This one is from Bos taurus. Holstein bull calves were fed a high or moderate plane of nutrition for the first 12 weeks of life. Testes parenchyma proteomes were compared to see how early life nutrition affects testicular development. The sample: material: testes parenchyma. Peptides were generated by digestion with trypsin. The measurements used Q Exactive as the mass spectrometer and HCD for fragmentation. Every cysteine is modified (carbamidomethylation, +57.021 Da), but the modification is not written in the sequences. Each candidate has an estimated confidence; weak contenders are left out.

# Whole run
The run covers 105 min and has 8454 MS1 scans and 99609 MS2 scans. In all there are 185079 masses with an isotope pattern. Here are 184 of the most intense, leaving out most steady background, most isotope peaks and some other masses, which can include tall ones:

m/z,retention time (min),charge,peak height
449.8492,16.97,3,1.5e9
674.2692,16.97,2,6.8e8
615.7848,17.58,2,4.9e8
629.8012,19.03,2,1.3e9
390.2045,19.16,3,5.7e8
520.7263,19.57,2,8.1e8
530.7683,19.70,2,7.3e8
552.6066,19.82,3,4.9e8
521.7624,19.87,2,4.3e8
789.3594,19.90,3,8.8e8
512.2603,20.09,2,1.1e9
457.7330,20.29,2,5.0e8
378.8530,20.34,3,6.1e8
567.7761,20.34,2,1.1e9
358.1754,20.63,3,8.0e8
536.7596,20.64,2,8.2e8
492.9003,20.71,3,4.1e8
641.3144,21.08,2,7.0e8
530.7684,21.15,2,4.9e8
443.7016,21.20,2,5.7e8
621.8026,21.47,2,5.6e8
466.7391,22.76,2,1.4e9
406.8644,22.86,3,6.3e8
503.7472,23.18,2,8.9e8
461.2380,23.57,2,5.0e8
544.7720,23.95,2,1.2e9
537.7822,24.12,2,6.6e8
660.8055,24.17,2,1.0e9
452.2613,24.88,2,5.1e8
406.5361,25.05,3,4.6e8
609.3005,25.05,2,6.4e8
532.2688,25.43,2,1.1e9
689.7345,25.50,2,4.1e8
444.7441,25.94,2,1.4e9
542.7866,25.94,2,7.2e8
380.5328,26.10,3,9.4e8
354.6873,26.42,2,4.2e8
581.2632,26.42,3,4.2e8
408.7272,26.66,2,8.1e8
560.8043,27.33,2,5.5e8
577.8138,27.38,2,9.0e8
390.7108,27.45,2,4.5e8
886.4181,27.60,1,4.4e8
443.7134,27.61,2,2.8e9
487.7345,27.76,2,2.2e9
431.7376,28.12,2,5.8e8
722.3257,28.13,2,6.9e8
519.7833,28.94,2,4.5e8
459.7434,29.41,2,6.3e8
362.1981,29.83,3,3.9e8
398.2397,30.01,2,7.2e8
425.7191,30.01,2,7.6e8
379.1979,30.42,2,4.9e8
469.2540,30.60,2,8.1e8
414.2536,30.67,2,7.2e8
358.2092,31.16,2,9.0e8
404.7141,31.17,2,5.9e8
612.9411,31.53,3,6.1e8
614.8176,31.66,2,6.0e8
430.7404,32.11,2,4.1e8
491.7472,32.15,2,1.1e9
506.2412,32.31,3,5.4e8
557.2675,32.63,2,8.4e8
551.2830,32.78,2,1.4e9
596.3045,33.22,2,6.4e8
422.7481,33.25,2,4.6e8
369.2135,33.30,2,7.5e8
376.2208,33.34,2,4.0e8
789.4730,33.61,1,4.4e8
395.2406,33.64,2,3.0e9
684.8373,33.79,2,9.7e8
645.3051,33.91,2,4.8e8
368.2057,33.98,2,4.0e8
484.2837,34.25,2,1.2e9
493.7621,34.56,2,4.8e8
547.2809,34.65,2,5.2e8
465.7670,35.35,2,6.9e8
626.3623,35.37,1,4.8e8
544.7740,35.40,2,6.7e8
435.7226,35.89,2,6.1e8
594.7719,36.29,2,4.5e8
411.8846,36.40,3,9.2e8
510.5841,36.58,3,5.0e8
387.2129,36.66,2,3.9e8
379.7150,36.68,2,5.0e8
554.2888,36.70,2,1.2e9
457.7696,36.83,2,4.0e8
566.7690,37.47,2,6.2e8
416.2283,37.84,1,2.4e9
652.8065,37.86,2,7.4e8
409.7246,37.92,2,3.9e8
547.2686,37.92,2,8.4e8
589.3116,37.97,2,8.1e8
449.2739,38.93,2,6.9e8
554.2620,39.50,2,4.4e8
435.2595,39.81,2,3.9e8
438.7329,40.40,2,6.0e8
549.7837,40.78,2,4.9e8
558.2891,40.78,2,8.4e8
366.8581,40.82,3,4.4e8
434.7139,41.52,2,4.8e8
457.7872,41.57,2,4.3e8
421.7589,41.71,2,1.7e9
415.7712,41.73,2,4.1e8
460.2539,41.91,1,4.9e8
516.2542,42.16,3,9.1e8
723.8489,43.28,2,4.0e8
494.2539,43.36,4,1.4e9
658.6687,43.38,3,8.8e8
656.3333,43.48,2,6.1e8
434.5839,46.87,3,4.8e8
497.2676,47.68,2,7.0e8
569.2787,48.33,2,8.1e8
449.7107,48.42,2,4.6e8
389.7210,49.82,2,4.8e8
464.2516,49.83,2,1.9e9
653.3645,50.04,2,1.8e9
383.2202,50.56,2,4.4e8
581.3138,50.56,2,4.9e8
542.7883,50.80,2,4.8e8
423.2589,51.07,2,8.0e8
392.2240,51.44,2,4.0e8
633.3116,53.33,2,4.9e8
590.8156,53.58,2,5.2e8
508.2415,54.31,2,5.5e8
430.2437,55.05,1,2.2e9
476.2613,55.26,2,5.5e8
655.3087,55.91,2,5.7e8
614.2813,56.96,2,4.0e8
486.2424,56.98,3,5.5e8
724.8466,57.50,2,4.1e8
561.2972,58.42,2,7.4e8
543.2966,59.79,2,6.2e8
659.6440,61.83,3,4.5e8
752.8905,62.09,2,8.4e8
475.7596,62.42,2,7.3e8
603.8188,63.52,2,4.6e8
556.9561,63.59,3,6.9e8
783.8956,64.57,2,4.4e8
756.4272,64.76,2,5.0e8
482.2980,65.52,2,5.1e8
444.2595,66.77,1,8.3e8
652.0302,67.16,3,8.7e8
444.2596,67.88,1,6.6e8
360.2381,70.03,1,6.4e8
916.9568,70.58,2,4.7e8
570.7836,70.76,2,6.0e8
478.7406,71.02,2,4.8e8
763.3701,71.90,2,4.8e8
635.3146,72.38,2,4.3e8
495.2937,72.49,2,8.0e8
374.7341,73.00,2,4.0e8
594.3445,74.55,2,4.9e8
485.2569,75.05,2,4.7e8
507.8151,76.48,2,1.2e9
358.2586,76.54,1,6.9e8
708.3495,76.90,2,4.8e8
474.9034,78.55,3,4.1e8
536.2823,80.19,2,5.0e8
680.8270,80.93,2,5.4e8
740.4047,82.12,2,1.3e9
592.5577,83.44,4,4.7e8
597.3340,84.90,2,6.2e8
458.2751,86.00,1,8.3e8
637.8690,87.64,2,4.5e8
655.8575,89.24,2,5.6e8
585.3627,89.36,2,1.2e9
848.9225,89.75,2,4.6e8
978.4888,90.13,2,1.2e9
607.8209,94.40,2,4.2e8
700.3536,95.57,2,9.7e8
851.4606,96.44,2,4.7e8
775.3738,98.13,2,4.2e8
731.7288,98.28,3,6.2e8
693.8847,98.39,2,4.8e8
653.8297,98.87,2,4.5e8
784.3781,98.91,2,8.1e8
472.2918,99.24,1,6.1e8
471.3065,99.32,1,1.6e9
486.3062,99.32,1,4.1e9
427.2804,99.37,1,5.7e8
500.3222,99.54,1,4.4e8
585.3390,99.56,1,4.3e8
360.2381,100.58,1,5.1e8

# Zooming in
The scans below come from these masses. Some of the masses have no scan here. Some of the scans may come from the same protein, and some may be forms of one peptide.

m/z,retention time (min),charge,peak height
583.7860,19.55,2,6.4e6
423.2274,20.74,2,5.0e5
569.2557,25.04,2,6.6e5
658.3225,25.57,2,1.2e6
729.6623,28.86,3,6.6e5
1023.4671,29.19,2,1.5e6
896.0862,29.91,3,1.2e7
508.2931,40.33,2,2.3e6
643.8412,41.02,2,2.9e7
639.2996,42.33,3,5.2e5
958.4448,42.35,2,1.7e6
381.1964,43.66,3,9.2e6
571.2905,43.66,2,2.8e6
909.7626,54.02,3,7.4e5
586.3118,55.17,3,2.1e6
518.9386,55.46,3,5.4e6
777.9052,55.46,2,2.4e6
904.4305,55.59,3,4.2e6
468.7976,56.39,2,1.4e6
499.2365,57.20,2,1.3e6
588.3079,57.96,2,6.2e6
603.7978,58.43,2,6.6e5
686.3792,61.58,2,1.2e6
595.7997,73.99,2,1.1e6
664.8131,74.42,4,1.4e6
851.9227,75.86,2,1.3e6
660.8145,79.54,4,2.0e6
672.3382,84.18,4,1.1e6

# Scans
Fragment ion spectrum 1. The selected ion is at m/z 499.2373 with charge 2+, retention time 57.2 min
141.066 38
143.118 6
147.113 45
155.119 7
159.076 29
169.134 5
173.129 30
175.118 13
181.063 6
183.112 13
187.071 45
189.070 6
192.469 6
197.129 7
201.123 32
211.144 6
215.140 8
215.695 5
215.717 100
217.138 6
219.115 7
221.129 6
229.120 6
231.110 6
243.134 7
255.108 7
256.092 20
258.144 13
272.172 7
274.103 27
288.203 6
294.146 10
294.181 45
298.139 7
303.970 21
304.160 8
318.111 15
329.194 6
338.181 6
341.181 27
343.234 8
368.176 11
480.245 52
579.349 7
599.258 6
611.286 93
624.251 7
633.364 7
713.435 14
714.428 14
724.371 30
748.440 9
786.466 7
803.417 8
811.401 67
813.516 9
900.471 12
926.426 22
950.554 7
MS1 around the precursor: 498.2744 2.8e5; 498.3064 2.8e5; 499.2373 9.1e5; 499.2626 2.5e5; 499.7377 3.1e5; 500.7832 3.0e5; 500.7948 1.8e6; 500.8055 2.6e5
Peak labels: 147.113 (y1 +K); 294.181 (y2 +F); 480.245 (y4 +GE); 611.286 (y5 +M); 724.371 (y6 +L); 811.401 (y7 +S); 926.426 (y8 +D); 187.071 (b2 +AD); 274.103 (b3 +S); 256.092 (b3-H2O); 159.076 (a2); 173.129 (int. SL-CO); 183.112 (int. SL-H2O); 189.070 (int. MG); 201.123 (int. SL); 318.111 (int. MGE)
Top candidate: ADSLMGEFK
Estimated confidence: 0.99

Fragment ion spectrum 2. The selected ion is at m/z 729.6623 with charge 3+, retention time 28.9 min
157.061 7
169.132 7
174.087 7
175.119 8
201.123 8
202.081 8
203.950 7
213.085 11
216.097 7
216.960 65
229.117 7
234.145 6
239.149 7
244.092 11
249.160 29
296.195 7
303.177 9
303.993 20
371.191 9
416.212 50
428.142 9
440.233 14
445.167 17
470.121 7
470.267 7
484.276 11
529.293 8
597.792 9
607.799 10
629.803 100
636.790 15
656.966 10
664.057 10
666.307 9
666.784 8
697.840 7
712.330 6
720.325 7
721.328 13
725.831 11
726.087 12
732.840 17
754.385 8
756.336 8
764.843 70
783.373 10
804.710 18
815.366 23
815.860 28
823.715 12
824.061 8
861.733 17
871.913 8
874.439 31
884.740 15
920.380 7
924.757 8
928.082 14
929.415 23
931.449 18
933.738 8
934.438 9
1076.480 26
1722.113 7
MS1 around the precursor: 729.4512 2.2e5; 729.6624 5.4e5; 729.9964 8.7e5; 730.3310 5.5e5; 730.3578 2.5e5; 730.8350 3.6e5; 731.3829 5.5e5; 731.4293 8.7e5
Peak labels: 175.119 (y1 +R); 303.177 (y2 +Q); 440.233 (y3 +H); 754.385 (y6 +SNI); 666.784 (y11 2+); 764.843 (y13 2+ +PV); 815.366 (y14 2+ +T); 871.913 (y15 2+ +I); 929.415 (y16 2+ +D); 202.081 (b2 +NS); 445.167 (b4 +QD); 732.840 (y13-CH4SO 2+); 756.336 (y13-NH3 2+); 428.142 (b4-NH3); 174.087 (a2)
Top candidate: NSQDITPVDNSM[+15.9949]DSNIHQR
Estimated confidence: 0.99

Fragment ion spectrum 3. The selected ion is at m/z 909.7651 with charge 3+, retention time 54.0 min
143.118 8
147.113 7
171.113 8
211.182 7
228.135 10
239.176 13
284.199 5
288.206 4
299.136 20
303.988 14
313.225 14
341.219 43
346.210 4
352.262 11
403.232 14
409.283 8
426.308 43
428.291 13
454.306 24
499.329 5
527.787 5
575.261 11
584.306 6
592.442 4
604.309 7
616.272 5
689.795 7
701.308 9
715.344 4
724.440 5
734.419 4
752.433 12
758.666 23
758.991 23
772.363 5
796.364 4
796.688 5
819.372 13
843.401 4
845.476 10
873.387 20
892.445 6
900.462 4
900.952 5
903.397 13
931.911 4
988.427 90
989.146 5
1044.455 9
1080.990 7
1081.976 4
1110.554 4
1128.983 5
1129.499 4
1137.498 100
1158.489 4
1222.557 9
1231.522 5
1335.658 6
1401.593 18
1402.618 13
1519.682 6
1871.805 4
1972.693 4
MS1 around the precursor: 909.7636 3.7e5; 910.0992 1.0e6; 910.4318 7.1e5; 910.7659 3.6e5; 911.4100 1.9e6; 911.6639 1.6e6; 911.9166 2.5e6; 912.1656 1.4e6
Peak labels: 147.113 (y1 +K); 346.210 (y4 +AAG); 403.232 (y5 +G); 819.372 (y9); 1231.522 (y13); 616.272 (y13 2+); 1401.593 (y15 +P[+15.9949]G); 701.308 (y15 2+); 903.397 (y19 2+); 931.911 (y20 2+ +G); 988.427 (y21 2+ +P[+15.9949]); 1137.498 (y24 2+ +P[+15.9949]GQ); 1222.557 (y26 2+ +GL); 171.113 (b2 +GL); 284.199 (b3 +L); 341.219 (b4 +G); 454.306 (b5 +L); 752.433 (b8 +P[+15.9949]GQ); 1128.983 (y24-NH3 2+); 734.419 (b8-H2O); 143.118 (a2); 313.225 (a4); 426.308 (a5); 724.440 (a8); 299.136 (int. P[+15.9949]GQ); 575.261 (int. P[+15.9949]GPP[+15.9949]GH)
Top candidate: GLLGLP[+15.9949]GQP[+15.9949]GPP[+15.9949]GHP[+15.9949]GP[+15.9949]P[+15.9949]GEP[+15.9949]GMDGAAGK
Estimated confidence: 0.30
Alternatives: GLLGLP[+15.9949]GQP[+15.9949]GPP[+15.9949]GHP[+15.9949]GP[+15.9949]P[+15.9949]GEPGM[+15.9949]DGAAGK (0.05)
The site of the modification is ambiguous.

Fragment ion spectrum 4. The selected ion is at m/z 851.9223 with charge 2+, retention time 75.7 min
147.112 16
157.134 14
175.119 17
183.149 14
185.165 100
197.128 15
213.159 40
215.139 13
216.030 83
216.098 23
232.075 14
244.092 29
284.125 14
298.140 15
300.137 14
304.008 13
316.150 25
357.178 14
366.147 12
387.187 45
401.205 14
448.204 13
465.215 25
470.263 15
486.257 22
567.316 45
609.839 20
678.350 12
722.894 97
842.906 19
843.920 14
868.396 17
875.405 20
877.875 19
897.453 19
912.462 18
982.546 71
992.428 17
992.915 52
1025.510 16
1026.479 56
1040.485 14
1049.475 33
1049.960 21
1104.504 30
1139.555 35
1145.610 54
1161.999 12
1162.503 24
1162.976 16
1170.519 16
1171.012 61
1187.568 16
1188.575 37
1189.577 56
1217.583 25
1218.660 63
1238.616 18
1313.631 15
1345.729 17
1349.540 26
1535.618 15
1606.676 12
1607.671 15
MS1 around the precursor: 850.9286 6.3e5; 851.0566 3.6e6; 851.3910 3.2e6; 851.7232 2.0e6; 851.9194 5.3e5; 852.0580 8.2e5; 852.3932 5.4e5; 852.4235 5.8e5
Peak labels: 147.112 (y1 +K); 470.263 (y4 +PPE); 567.316 (y5 +P); 868.396 (y8 +GDE); 1026.479 (y10 +GT); 1139.555 (y11 +L); 1238.616 (y12 +V); 465.215 (b4); 678.350 (y6-H2O); 300.137 (b3-H2O); 842.906 (precursor-H2O 2+)
Top candidate: VSMFVLGTGDEPPPEK
Estimated confidence: 0.90

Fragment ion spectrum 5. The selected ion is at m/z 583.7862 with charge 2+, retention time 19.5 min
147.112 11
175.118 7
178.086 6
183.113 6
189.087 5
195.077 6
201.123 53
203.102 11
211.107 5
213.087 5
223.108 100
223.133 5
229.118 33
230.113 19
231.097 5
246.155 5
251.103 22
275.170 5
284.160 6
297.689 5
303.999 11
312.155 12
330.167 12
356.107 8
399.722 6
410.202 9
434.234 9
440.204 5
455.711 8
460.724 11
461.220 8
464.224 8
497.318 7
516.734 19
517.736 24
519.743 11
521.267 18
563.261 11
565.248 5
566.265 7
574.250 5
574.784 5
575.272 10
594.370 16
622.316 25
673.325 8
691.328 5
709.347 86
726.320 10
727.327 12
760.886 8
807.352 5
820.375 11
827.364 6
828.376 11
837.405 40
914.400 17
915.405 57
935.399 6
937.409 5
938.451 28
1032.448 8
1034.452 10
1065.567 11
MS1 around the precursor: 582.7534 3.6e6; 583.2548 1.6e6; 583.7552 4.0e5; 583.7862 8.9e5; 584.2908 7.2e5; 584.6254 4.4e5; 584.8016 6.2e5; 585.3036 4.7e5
Peak labels: 175.118 (y1 +R); 246.155 (y2 +A); 434.234 (y4 +ST); 521.267 (y5 +S); 622.316 (y6 +T); 709.347 (y7 +S); 837.405 (y8 +Q); 938.451 (y9 +T); 229.118 (b2 +DL); 330.167 (b3 +T); 820.375 (b8); 691.328 (y7-H2O); 410.202 (y8-H2O 2+); 460.724 (y9-H2O 2+); 461.220 (y9-NH3 2+); 211.107 (b2-H2O); 312.155 (b3-H2O); 201.123 (a2); 574.784 (precursor-H2O 2+); 575.272 (precursor-NH3 2+); 189.087 (int. ST); 230.113 (int. TQ)
Top candidate: DLTQSTSSTAR
Estimated confidence: 0.99

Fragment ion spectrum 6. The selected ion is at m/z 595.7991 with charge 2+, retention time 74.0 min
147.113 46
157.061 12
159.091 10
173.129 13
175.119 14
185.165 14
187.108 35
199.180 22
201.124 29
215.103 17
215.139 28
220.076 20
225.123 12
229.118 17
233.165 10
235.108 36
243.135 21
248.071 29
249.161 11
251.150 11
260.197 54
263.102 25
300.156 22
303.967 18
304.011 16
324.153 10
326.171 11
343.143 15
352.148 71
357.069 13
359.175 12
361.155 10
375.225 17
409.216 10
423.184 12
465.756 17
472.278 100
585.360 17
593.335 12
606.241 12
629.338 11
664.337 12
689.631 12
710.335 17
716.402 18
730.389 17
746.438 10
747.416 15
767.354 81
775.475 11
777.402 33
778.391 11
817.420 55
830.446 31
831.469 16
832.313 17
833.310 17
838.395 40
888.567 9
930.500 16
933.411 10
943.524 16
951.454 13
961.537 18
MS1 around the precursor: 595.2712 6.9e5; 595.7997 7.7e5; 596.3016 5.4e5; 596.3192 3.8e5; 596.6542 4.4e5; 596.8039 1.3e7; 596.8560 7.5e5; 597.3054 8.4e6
Peak labels: 147.113 (y1 +K); 260.197 (y2 +L); 375.225 (y3 +D); 472.278 (y4 +P); 585.360 (y5 +I); 716.402 (y6 +M); 830.446 (y7 +N); 943.524 (y8 +L); 248.071 (b2 +CS); 361.155 (b3 +L); 606.241 (b5 +NM); 343.143 (b3-H2O); 220.076 (a2); 326.171 (int. IPD); 359.175 (int. LNM)
Top candidate: CSLNMIPDLK
Estimated confidence: 0.99

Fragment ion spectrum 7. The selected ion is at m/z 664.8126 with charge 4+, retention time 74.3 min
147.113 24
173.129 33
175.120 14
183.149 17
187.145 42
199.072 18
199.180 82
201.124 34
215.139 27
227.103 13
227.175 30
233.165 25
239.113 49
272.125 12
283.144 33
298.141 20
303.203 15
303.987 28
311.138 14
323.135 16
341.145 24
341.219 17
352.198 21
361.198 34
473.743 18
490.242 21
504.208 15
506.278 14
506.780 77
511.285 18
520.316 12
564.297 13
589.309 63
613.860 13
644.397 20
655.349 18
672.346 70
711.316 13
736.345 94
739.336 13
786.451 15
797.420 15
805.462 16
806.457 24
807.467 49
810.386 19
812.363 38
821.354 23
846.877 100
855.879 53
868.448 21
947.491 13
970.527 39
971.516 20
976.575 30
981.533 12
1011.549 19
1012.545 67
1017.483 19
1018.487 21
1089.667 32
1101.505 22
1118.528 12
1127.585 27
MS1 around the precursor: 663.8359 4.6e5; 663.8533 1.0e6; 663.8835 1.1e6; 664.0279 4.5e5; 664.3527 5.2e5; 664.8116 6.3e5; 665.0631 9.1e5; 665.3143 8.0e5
Peak labels: 175.120 (y1 +R); 361.198 (y2 +W); 490.242 (y3 +E); 589.309 (y4 +V); 736.345 (y5 +M[+15.9949]); 473.743 (y7 2+ +PI); 272.125 (b3 +GDV); 812.363 (b14 2+); 855.879 (b15 2+ +S); 672.346 (y11-H2O 2+); 739.336 (b13-H2O 2+); 846.877 (b15-H2O 2+)
Top candidate: GDVYTCHVEHPSLQSPIM[+15.9949]VEWR
Estimated confidence: 0.90

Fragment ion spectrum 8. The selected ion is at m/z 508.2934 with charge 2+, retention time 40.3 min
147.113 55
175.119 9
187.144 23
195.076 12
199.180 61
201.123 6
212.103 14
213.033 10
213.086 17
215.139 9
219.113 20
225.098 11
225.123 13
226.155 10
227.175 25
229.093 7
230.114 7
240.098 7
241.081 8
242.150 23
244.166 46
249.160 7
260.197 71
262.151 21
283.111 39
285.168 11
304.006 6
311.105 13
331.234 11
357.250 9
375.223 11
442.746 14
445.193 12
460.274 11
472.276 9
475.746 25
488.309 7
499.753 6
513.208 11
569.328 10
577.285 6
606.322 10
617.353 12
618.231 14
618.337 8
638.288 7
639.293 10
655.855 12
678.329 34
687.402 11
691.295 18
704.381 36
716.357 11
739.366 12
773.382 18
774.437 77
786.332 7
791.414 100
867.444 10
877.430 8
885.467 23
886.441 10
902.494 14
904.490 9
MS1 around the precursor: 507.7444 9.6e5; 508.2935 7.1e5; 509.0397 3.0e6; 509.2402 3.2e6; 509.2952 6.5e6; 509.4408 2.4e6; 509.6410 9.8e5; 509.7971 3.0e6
Peak labels: 147.113 (y1 +K); 260.197 (y2 +L); 331.234 (y3 +A); 460.274 (y4 +E); 687.402 (y6 +NI); 774.437 (y7 +S); 902.494 (y8 +Q); 242.150 (b2 +LQ); 885.467 (y8-NH3); 442.746 (y8-H2O 2+); 225.123 (b2-NH3); 739.366 (b7-NH3)
Top candidate: LQSNIEALK
Estimated confidence: 0.99
Probably co-isolated: M[+15.9949]YSEIDIK (2+), giving 311.105 (b2); 375.223 (y3); 488.309 (y4); 617.353 (y5); 704.381 (y6); 867.444 (y7)

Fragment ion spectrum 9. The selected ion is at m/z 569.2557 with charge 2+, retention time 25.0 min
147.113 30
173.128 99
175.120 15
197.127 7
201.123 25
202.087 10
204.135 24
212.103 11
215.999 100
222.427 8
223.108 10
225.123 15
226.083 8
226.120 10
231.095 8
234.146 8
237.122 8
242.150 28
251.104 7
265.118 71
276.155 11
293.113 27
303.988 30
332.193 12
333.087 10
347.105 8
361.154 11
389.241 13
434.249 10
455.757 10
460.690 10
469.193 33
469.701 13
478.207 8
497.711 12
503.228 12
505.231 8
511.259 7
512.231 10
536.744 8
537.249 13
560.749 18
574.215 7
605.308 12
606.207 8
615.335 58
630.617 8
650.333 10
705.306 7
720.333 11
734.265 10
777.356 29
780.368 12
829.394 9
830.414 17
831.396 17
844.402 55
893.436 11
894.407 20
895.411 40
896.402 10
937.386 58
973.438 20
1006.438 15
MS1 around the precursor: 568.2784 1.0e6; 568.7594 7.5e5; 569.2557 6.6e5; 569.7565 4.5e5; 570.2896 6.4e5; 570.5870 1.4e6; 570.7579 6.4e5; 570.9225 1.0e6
Peak labels: 147.113 (y1 +K); 204.135 (y2 +G); 332.193 (y3 +Q); 605.308 (y5 +CI); 720.333 (y6 +D); 777.356 (y7 +G); 937.386 (y8 +C); 469.193 (y8 2+); 201.123 (b2 +SI); 361.154 (b3 +C); 173.128 (a2); 333.087 (int. CGD)
Top candidate: SICGDCIQGK
Estimated confidence: 0.99

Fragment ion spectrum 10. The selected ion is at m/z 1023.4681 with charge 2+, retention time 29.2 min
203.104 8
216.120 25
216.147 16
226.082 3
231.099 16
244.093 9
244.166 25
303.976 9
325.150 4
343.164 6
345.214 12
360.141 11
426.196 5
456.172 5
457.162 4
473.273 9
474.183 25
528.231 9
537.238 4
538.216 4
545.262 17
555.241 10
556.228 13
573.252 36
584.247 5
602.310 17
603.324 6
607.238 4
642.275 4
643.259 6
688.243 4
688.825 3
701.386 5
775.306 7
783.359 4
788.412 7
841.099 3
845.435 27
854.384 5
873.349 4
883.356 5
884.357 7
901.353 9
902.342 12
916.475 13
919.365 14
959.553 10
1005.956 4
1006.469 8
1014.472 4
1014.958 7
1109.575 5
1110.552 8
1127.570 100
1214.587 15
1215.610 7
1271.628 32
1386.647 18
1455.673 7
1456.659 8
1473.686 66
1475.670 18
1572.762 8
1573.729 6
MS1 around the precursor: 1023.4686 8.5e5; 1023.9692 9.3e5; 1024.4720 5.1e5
Peak labels: 244.166 (y2 +PK); 345.214 (y3 +T); 473.273 (y4 +Q); 602.310 (y5 +E); 701.386 (y6 +V); 788.412 (y7 +S); 845.435 (y8 +G); 916.475 (y9 +A); 1127.570 (y11 +PN); 1214.587 (y12 +S); 1271.628 (y13 +G); 1386.647 (y14 +D); 1473.686 (y15 +S); 1572.762 (y16 +V); 231.099 (b2 +TE); 360.141 (b3 +E); 474.183 (b4 +N); 573.252 (b5 +V); 775.306 (b7 +SD); 919.365 (b9 +GS); 1109.575 (y11-H2O); 1110.552 (y11-NH3); 1455.673 (y15-H2O); 1456.659 (y15-NH3); 456.172 (b4-H2O); 457.162 (b4-NH3); 555.241 (b5-H2O); 556.228 (b5-NH3); 642.275 (b6-H2O); 643.259 (b6-NH3); 901.353 (b9-H2O); 902.342 (b9-NH3); 203.104 (a2); 1014.472 (precursor-H2O 2+); 1014.958 (precursor-NH3 2+); 226.082 (int. EN-H2O); 244.093 (int. EN); 325.150 (int. ENV-H2O); 343.164 (int. ENV)
Top candidate: TEENVSDGSPNAGSVEQTPK
Estimated confidence: 0.99

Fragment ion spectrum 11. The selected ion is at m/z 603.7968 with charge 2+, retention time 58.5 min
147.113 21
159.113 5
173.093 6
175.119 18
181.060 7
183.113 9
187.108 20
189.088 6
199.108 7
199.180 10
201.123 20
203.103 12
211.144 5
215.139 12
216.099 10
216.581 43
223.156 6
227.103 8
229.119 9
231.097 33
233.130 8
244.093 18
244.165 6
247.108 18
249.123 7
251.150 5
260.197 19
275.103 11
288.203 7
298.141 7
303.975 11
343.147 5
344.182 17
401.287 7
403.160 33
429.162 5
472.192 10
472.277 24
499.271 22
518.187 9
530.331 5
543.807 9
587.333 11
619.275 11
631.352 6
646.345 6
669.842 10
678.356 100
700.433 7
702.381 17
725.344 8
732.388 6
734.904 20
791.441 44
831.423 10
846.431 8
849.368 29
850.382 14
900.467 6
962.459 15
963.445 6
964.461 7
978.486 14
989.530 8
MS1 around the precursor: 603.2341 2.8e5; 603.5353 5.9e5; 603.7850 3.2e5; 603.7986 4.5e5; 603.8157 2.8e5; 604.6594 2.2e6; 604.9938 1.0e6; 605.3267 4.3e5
Against scan 6, the neutral mass is about 16.00 Da heavier. The peaks in common include that scan's y1, y2 and y4. Shifted by that mass: scan 6's y6 to 732.388, y7 to 846.431.
Peak labels: 147.113 (y1 +K); 260.197 (y2 +L); 472.277 (y4 +PD); 732.388 (y6 +M[+15.9949]I); 846.431 (y7 +N); 343.147 (b3-H2O)
Top candidate: CSLNM[+15.9949]IPDLK
Estimated confidence: 0.90

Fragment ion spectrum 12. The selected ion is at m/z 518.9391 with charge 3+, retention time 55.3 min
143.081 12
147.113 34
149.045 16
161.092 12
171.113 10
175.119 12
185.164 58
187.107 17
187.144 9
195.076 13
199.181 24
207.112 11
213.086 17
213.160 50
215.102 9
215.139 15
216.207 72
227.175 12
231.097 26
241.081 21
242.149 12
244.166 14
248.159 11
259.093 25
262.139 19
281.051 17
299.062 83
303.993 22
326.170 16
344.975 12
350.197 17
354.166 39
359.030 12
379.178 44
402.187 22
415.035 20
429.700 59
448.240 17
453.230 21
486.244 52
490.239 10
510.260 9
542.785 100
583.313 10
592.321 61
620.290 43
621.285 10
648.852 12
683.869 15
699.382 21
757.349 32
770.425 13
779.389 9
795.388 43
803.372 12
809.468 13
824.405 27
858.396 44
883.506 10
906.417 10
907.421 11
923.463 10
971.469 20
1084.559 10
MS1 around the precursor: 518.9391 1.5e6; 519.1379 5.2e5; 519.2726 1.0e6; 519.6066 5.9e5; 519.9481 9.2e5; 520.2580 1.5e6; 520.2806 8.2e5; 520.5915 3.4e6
Peak labels: 147.113 (y1 +K); 262.139 (y2 +D); 448.240 (y4 +SV); 620.290 (y6 +GD); 757.349 (y7 +H); 379.178 (y7 2+); 858.396 (y8 +T); 429.700 (y8 2+); 971.469 (y9 +L); 486.244 (y9 2+); 1084.559 (y10 +L); 542.785 (y10 2+); 592.321 (y11 2+ +V); 648.852 (y12 2+ +I); 259.093 (b2 +EE); 583.313 (y11-H2O 2+); 241.081 (b2-H2O); 354.166 (b3-H2O); 453.230 (b4-H2O); 231.097 (a2); 185.164 (int. IV-CO); 187.107 (int. SV); 187.144 (int. LT-CO); 199.181 (int. LL-CO); 213.160 (int. IV); 215.102 (int. VD); 215.139 (int. LT); 227.175 (int. LL)
Top candidate: EEIVLLTHGDSVDK
Estimated confidence: 0.99

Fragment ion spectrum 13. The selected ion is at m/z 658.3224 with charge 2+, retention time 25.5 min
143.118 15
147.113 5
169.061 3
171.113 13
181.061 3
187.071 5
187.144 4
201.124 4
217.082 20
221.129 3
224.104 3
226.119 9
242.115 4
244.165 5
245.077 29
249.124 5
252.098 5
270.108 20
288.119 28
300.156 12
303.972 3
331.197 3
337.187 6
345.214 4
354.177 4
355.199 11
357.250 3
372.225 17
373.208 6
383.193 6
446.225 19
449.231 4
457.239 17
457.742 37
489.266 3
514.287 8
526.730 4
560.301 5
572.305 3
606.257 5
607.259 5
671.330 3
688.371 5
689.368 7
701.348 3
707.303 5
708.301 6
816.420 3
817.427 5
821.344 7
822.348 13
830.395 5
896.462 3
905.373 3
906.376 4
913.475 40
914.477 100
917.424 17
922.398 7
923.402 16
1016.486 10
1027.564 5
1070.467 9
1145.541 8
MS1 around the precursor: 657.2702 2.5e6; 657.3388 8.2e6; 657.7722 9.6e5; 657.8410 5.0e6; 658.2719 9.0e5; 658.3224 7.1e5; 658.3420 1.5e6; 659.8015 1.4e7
Peak labels: 147.113 (y1 +K); 372.225 (y3 +PQ); 572.305 (y5 +AE); 701.348 (y6 +E); 830.395 (y7 +E); 917.424 (y8 +S); 1016.486 (y9 +V); 1145.541 (y10 +E); 171.113 (b2 +AV); 300.156 (b3 +E); 355.199 (y3-NH3); 143.118 (a2)
Top candidate: AVEVSEEAEPQK
Estimated confidence: 0.99
Probably co-isolated: EGTLPQQAASSPK (2+), giving 187.071 (b2); 244.165 (y2); 288.119 (b3); 331.197 (y3); 489.266 (y5); 560.301 (y6); 816.420 (y8); 913.475 (y9)

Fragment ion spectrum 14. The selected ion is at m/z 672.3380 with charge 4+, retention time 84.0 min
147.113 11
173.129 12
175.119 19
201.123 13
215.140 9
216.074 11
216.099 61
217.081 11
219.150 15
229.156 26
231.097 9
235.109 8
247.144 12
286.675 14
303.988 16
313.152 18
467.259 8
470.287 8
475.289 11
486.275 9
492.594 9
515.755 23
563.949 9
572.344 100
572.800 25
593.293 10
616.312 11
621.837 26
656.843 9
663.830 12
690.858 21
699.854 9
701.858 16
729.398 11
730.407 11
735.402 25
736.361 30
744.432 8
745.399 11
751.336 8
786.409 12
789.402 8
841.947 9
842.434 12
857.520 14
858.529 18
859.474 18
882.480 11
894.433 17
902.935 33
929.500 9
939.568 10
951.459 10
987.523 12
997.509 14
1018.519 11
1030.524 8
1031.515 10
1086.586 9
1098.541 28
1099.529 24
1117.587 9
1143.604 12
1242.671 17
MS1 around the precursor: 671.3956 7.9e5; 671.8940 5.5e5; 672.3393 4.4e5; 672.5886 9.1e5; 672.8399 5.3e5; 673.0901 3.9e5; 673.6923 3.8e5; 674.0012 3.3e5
Peak labels: 147.113 (y1 +K); 475.289 (y4 +SQI); 572.344 (y5 +P); 286.675 (y5 2+); 735.402 (y6 +Y); 882.480 (y7 +F); 997.509 (y8 +D); 1098.541 (y9 +T); 231.097 (b2 +TE); 1030.524 (b9); 515.755 (b9 2+); 1143.604 (b10 +L); 1242.671 (b11 +V); 621.837 (b11 2+); 701.858 (b12 2+ +C); 563.949 (b15 3+ +SVT); 902.935 (b16 2+ +D); 736.361 (b13-H2O 2+); 894.433 (b16-NH3 2+); 173.129 (int. VT-CO); 201.123 (int. VT); 216.099 (int. SQ); 217.081 (int. TD); 313.152 (int. PSQ); 486.275 (int. LLVC)
Top candidate: TEALNHHNLLVCSVTDFYPSQIK
Estimated confidence: 0.99

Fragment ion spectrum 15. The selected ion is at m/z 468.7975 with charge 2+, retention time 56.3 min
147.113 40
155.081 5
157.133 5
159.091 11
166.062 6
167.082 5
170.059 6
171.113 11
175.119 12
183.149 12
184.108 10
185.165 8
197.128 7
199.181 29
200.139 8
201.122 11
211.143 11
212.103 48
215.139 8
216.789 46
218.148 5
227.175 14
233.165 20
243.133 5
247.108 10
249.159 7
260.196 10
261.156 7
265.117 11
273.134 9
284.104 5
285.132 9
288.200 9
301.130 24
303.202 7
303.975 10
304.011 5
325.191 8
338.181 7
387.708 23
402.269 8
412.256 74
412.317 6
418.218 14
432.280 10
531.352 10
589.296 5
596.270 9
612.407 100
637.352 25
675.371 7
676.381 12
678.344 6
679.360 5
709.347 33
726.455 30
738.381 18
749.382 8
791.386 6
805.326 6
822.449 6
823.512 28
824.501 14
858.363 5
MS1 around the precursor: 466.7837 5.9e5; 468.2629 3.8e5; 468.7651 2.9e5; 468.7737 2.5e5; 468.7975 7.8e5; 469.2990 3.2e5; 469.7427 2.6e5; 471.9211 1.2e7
Peak labels: 147.113 (y1 +K); 303.202 (y3 +GV); 402.269 (y4 +V); 612.407 (y6 +PI); 726.455 (y7 +N); 823.512 (y8 +P); 412.256 (y8 2+); 211.143 (b2 +IP); 325.191 (b3 +N); 183.149 (a2)
Top candidate: IPNPIVGVK
Estimated confidence: 0.99

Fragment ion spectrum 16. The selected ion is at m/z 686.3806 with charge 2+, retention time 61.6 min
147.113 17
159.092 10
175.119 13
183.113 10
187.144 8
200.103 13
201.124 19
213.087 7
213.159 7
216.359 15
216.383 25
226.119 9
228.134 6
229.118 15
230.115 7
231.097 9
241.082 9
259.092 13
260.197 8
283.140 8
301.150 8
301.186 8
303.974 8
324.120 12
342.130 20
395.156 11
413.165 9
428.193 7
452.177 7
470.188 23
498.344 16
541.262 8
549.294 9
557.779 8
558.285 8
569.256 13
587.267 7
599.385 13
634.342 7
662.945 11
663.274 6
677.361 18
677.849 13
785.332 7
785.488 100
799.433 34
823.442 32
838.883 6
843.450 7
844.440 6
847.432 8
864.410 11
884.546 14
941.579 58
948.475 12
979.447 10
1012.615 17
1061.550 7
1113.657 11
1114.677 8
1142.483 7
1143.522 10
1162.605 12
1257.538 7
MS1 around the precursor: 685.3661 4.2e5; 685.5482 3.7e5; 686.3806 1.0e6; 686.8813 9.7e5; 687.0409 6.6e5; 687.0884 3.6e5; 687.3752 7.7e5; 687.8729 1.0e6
Peak labels: 175.119 (y1 +R); 498.344 (y4 +PLI); 599.385 (y5 +T); 785.488 (y7 +VS); 884.546 (y8 +V); 941.579 (y9 +G); 1012.615 (y10 +A); 1113.657 (y11 +T); 259.092 (b2 +EE); 587.267 (b6); 241.082 (b2-H2O); 342.130 (b3-H2O); 413.165 (b4-H2O); 470.188 (b5-H2O); 569.256 (b6-H2O); 231.097 (a2); 228.134 (int. AGV); 230.115 (int. TAG)
Top candidate: EETAGVVSTPLIR
Estimated confidence: 0.99

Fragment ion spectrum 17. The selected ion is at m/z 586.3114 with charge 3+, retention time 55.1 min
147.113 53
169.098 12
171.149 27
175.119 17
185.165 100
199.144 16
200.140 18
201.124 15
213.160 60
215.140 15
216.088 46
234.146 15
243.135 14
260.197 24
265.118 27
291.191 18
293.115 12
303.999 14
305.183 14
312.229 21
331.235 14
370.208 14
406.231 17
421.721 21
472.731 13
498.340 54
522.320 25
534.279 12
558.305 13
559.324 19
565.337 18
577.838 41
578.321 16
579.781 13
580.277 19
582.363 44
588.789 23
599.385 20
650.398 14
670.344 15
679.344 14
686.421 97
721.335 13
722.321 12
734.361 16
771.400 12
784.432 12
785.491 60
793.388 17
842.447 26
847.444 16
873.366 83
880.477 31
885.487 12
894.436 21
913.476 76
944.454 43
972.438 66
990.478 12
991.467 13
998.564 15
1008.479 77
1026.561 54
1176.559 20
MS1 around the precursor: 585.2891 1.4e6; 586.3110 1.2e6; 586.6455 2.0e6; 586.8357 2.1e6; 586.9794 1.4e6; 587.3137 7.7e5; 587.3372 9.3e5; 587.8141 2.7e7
Compared with scan 16, this peptide measures about 385.17 Da heavier. The peaks in common include scan 16's y1, y4, y5 and y7. Moved by the same mass: scan 16's b6 to 972.438 (b9 here).
Peak labels: 175.119 (y1 +R); 498.340 (y4 +PLI); 599.385 (y5 +T); 686.421 (y6 +S); 785.491 (y7 +V); 873.366 (b8); 972.438 (b9 +V); 579.781 (b11 2+ +VS); 582.363 (y5-NH3); 291.191 (y5-H2O 2+)
Top candidate: NDREETAGVVSTPLIR
Estimated confidence: 0.90

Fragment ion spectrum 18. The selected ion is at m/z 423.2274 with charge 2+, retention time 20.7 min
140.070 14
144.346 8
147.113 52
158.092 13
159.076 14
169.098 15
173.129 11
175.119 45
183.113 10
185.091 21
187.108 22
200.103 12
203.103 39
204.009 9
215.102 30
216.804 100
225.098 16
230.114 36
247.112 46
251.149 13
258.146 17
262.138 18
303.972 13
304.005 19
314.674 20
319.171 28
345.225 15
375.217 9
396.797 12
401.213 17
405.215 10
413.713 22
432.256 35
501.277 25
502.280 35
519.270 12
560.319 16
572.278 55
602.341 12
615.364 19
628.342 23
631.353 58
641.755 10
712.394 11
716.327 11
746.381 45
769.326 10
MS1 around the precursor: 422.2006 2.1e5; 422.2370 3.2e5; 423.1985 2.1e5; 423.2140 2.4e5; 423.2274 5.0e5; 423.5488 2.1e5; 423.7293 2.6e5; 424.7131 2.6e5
Peak labels: 175.119 (y1 +R); 319.171 (y3 +SG); 432.256 (y4 +L); 560.319 (y5 +Q); 631.353 (y6 +A); 746.381 (y7 +D); 215.102 (b2 +VD); 158.092 (y1-NH3); 187.108 (a2); 258.146 (a3)
Top candidate: VDAQLSGR
Estimated confidence: 0.99

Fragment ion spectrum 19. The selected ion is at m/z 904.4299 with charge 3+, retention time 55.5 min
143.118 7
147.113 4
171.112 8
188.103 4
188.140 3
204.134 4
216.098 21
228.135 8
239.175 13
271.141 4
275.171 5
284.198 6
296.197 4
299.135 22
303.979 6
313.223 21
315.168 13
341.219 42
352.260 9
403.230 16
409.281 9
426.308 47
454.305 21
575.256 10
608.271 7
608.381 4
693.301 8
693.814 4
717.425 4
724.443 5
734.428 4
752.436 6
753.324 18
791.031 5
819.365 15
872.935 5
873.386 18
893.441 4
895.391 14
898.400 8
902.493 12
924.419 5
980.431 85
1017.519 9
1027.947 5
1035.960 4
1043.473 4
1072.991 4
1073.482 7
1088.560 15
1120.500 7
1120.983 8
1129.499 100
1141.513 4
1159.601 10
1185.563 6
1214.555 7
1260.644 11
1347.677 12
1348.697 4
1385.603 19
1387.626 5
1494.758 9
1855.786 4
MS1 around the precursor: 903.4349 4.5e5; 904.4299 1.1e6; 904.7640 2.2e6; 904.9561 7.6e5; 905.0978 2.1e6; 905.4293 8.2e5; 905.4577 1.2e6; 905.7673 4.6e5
Peak labels: 147.113 (y1 +K); 204.134 (y2 +G); 275.171 (y3 +A); 403.230 (y5 +GA); 819.365 (y9); 608.271 (y13 2+); 1385.603 (y15 +P[+15.9949]G); 693.301 (y15 2+); 895.391 (y19 2+); 980.431 (y21 2+ +P[+15.9949]G); 1129.499 (y24 2+ +P[+15.9949]GQ); 1214.555 (y26 2+ +GL); 171.112 (b2 +GL); 284.198 (b3 +L); 341.219 (b4 +G); 454.305 (b5 +L); 752.436 (b8 +P[+15.9949]GQ); 753.324 (y16-NH3 2+); 1035.960 (y22-NH3 2+); 1120.500 (y24-H2O 2+); 1120.983 (y24-NH3 2+); 734.428 (b8-H2O); 143.118 (a2); 313.223 (a4); 426.308 (a5); 299.135 (int. P[+15.9949]GQ); 575.256 (int. P[+15.9949]GPP[+15.9949]GH)
Top candidate: GLLGLP[+15.9949]GQP[+15.9949]GPP[+15.9949]GHP[+15.9949]GPP[+15.9949]GEP[+15.9949]GMDGAAGK
Estimated confidence: 0.30
Alternatives: GLLGLP[+15.9949]GQP[+15.9949]GPP[+15.9949]GHP[+15.9949]GPP[+15.9949]GEPGM[+15.9949]DGAAGK (0.05)
The site of the modification is ambiguous.

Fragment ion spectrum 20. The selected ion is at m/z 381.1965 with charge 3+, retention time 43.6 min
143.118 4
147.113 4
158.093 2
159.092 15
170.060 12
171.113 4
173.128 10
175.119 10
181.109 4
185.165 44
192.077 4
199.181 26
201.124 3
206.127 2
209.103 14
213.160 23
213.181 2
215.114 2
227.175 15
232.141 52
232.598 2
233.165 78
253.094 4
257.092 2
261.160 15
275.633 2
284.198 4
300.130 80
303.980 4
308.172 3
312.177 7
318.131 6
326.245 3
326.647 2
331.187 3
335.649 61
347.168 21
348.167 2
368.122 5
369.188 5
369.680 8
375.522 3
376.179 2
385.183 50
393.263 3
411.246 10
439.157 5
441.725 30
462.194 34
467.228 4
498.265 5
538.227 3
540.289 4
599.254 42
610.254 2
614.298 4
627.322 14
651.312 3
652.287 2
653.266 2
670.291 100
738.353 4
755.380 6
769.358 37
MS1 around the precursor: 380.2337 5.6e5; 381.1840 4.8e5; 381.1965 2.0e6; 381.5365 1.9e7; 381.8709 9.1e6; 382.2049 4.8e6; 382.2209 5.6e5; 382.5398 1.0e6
Peak labels: 175.119 (y1 +R); 312.177 (y2 +H); 411.246 (y3 +V); 206.127 (y3 2+); 540.289 (y4 +E); 627.322 (y5 +S); 755.380 (y6 +Q); 158.093 (y1-NH3); 738.353 (y6-NH3); 369.680 (y6-NH3 2+); 369.188 (b3-H2O); 375.522 (precursor-NH3 3+); 159.092 (immonium W)
Top candidate: WSLQSEVHR
Estimated confidence: 0.90
Probably co-isolated: FLIVAHDDGR (3+), giving 232.141 (y2); 261.160 (b2); 347.168 (y3); 462.194 (y4); 599.254 (y5); 670.291 (y6); 769.358 (y7)

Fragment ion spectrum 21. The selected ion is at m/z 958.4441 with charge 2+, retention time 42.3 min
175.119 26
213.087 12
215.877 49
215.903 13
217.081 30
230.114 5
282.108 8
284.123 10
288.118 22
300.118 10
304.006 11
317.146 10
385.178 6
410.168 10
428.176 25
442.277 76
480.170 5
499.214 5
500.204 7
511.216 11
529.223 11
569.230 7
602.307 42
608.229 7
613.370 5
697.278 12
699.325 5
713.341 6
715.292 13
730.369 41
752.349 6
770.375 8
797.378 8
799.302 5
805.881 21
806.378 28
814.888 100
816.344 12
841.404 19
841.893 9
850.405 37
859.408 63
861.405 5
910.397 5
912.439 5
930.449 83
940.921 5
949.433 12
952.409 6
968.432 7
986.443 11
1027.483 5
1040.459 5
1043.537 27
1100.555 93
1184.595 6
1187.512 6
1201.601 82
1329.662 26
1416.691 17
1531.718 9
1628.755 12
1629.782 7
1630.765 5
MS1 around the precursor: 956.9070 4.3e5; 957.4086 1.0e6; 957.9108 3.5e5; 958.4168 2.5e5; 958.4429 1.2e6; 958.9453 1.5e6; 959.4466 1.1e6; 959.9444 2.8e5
Peak labels: 175.119 (y1 +R); 442.277 (y4 +PGI); 602.307 (y5 +C); 730.369 (y6 +Q); 859.408 (y7 +E); 930.449 (y8 +A); 1043.537 (y9 +L); 1100.555 (y10 +G); 1201.601 (y11 +T); 1329.662 (y12 +Q); 1416.691 (y13 +S); 1531.718 (y14 +D); 1628.755 (y15 +P); 814.888 (y15 2+); 850.405 (y16 2+ +A); 217.081 (b2 +TD); 288.118 (b3 +A); 385.178 (b4 +P); 500.204 (b5 +D); 715.292 (b7 +SQ); 816.344 (b8 +T); 986.443 (b10 +GL); 713.341 (y6-NH3); 841.404 (y7-H2O); 912.439 (y8-H2O); 805.881 (y15-H2O 2+); 806.378 (y15-NH3 2+); 841.893 (y16-NH3 2+); 569.230 (b6-H2O); 697.278 (b7-H2O); 799.302 (b8-NH3); 968.432 (b10-H2O); 1040.459 (b11-NH3); 949.433 (precursor-H2O 2+); 213.087 (int. PD); 230.114 (int. QT); 282.108 (int. PDS-H2O); 284.123 (int. DAP); 300.118 (int. PDS); 317.146 (int. SQT); 428.176 (int. PDSQ); 529.223 (int. PDSQT)
Top candidate: TDAPDSQTGLAEQCPGIR
Estimated confidence: 0.99

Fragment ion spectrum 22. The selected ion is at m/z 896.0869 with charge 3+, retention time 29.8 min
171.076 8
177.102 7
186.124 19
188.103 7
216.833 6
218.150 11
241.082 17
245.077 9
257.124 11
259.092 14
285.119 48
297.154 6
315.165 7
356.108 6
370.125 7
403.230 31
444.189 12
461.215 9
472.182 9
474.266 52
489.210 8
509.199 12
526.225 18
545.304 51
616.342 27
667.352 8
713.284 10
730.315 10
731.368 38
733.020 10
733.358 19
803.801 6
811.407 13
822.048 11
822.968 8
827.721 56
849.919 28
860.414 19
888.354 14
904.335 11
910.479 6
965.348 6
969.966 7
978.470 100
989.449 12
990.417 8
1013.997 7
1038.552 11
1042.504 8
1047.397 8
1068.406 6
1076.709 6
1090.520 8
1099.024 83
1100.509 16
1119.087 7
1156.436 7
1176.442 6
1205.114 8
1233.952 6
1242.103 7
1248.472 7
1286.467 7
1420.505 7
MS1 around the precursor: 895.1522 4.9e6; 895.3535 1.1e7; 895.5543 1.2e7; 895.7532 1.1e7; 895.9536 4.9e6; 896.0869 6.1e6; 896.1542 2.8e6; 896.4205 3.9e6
Peak labels: none
Top candidate: unassigned

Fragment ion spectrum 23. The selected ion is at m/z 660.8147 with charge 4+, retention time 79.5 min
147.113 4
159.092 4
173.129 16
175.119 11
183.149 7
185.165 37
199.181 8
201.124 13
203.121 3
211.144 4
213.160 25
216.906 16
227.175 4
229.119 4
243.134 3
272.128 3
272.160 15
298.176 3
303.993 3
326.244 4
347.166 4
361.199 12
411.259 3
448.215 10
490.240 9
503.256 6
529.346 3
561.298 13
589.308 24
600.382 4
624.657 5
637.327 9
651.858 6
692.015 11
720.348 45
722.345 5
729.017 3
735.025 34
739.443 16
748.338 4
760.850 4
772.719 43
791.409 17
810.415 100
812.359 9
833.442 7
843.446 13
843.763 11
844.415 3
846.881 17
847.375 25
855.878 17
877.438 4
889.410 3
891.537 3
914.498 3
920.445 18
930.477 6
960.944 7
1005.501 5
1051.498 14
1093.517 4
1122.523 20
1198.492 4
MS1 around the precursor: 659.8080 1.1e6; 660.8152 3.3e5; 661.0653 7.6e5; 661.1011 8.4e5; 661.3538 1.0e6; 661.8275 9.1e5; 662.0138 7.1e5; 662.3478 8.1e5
Relative to scan 7, this peptide measures about 15.99 Da lighter. Recurring here: that scan's b3, b14 2+, b15 2+, y1, y2, y3 and y4. Moved by the same mass: that scan's y5 to 720.348.
Peak labels: 175.119 (y1 +R); 361.199 (y2 +W); 490.240 (y3 +E); 589.308 (y4 +V); 720.348 (y5 +M); 833.442 (y6 +I); 930.477 (y7 +P); 272.128 (b3 +GDV); 1198.492 (b10); 748.338 (b13 2+ +PSL); 812.359 (b14 2+ +Q); 855.878 (b15 2+ +S); 960.944 (b17 2+ +PI); 846.881 (b15-H2O 2+); 847.375 (b15-NH3 2+); 298.176 (int. PSL); 159.092 (immonium W)
Top candidate: GDVYTCHVEHPSLQSPIMVEWR
Estimated confidence: 0.99

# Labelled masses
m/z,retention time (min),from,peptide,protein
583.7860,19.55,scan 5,DLTQSTSSTAR,MYOF
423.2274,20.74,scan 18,VDAQLSGR,COL16A1
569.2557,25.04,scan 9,SICGDCIQGK,COL16A1
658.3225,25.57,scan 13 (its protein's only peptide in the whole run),AVEVSEEAEPQK,KMT2D (rests on one peptide)
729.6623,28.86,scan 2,NSQDITPVDNSM[+15.9949]DSNIHQR,NEO1
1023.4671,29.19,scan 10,TEENVSDGSPNAGSVEQTPK,CDKN1B
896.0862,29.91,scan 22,not assigned,-
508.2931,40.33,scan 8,LQSNIEALK,MYOF
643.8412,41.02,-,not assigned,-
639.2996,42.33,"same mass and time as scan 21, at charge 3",TDAPDSQTGLAEQCPGIR,CDKN1B
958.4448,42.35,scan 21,TDAPDSQTGLAEQCPGIR,CDKN1B
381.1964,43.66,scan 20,WSLQSEVHR,FSCN1
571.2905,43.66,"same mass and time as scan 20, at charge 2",WSLQSEVHR,FSCN1
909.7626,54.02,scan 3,GLLGLP[+15.9949]GQP[+15.9949]GPP[+15.9949]GHP[+15.9949]GP[+15.9949]P[+15.9949]GEP[+15.9949]GMDGAAGK (only a guess),"COL16A1, if the peptide is right"
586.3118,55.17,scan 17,NDREETAGVVSTPLIR,MHC class II antigen (Q56JZ6)
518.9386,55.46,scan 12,EEIVLLTHGDSVDK,GMPS
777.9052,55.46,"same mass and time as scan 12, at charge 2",EEIVLLTHGDSVDK,GMPS
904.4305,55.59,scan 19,GLLGLP[+15.9949]GQP[+15.9949]GPP[+15.9949]GHP[+15.9949]GPP[+15.9949]GEP[+15.9949]GMDGAAGK (only a guess),"COL16A1, if the peptide is right"
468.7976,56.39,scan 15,IPNPIVGVK,PAPOLA
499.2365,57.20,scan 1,ADSLMGEFK,MYOF
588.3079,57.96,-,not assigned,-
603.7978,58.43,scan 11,CSLNM[+15.9949]IPDLK,MYOF
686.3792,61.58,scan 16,EETAGVVSTPLIR,MHC class II antigen (Q56JZ6)
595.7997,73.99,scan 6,CSLNMIPDLK,MYOF
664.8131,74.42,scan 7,GDVYTCHVEHPSLQSPIM[+15.9949]VEWR,a variant or close relative of MHC class II antigen (Q56JZ6)
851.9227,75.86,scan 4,VSMFVLGTGDEPPPEK,MYOF
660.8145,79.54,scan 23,GDVYTCHVEHPSLQSPIMVEWR,a variant or close relative of MHC class II antigen (Q56JZ6)
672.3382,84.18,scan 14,TEALNHHNLLVCSVTDFYPSQIK,MHC class II antigen (Q56JZ6)

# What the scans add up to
- Scans 1, 4, 5, 6, 8 and 11: 5 peptides of Myoferlin (MYOF, F1N3I4). These scans cover residues 272-280, 317-332, 666-674, 1029-1039 and 1903-1912 of its 2045 residues.
- Scans 7, 14, 16, 17 and 23: 4 peptides of MHC class II antigen (Q56JZ6) or of its close relatives.
- Scans 9 and 18: 2 peptides of Collagen alpha-1(XVI) chain (COL16A1, A0AAA9TRJ7). These scans cover residues 327-334 and 1013-1022 of its 1663 residues. Scans 3 and 19 may belong here too.
- Scans 10 and 21: 2 peptides of Cyclin-dependent kinase inhibitor 1B (CDKN1B, A6QLS3). These scans cover residues 135-152 and 170-189 of its 198 residues.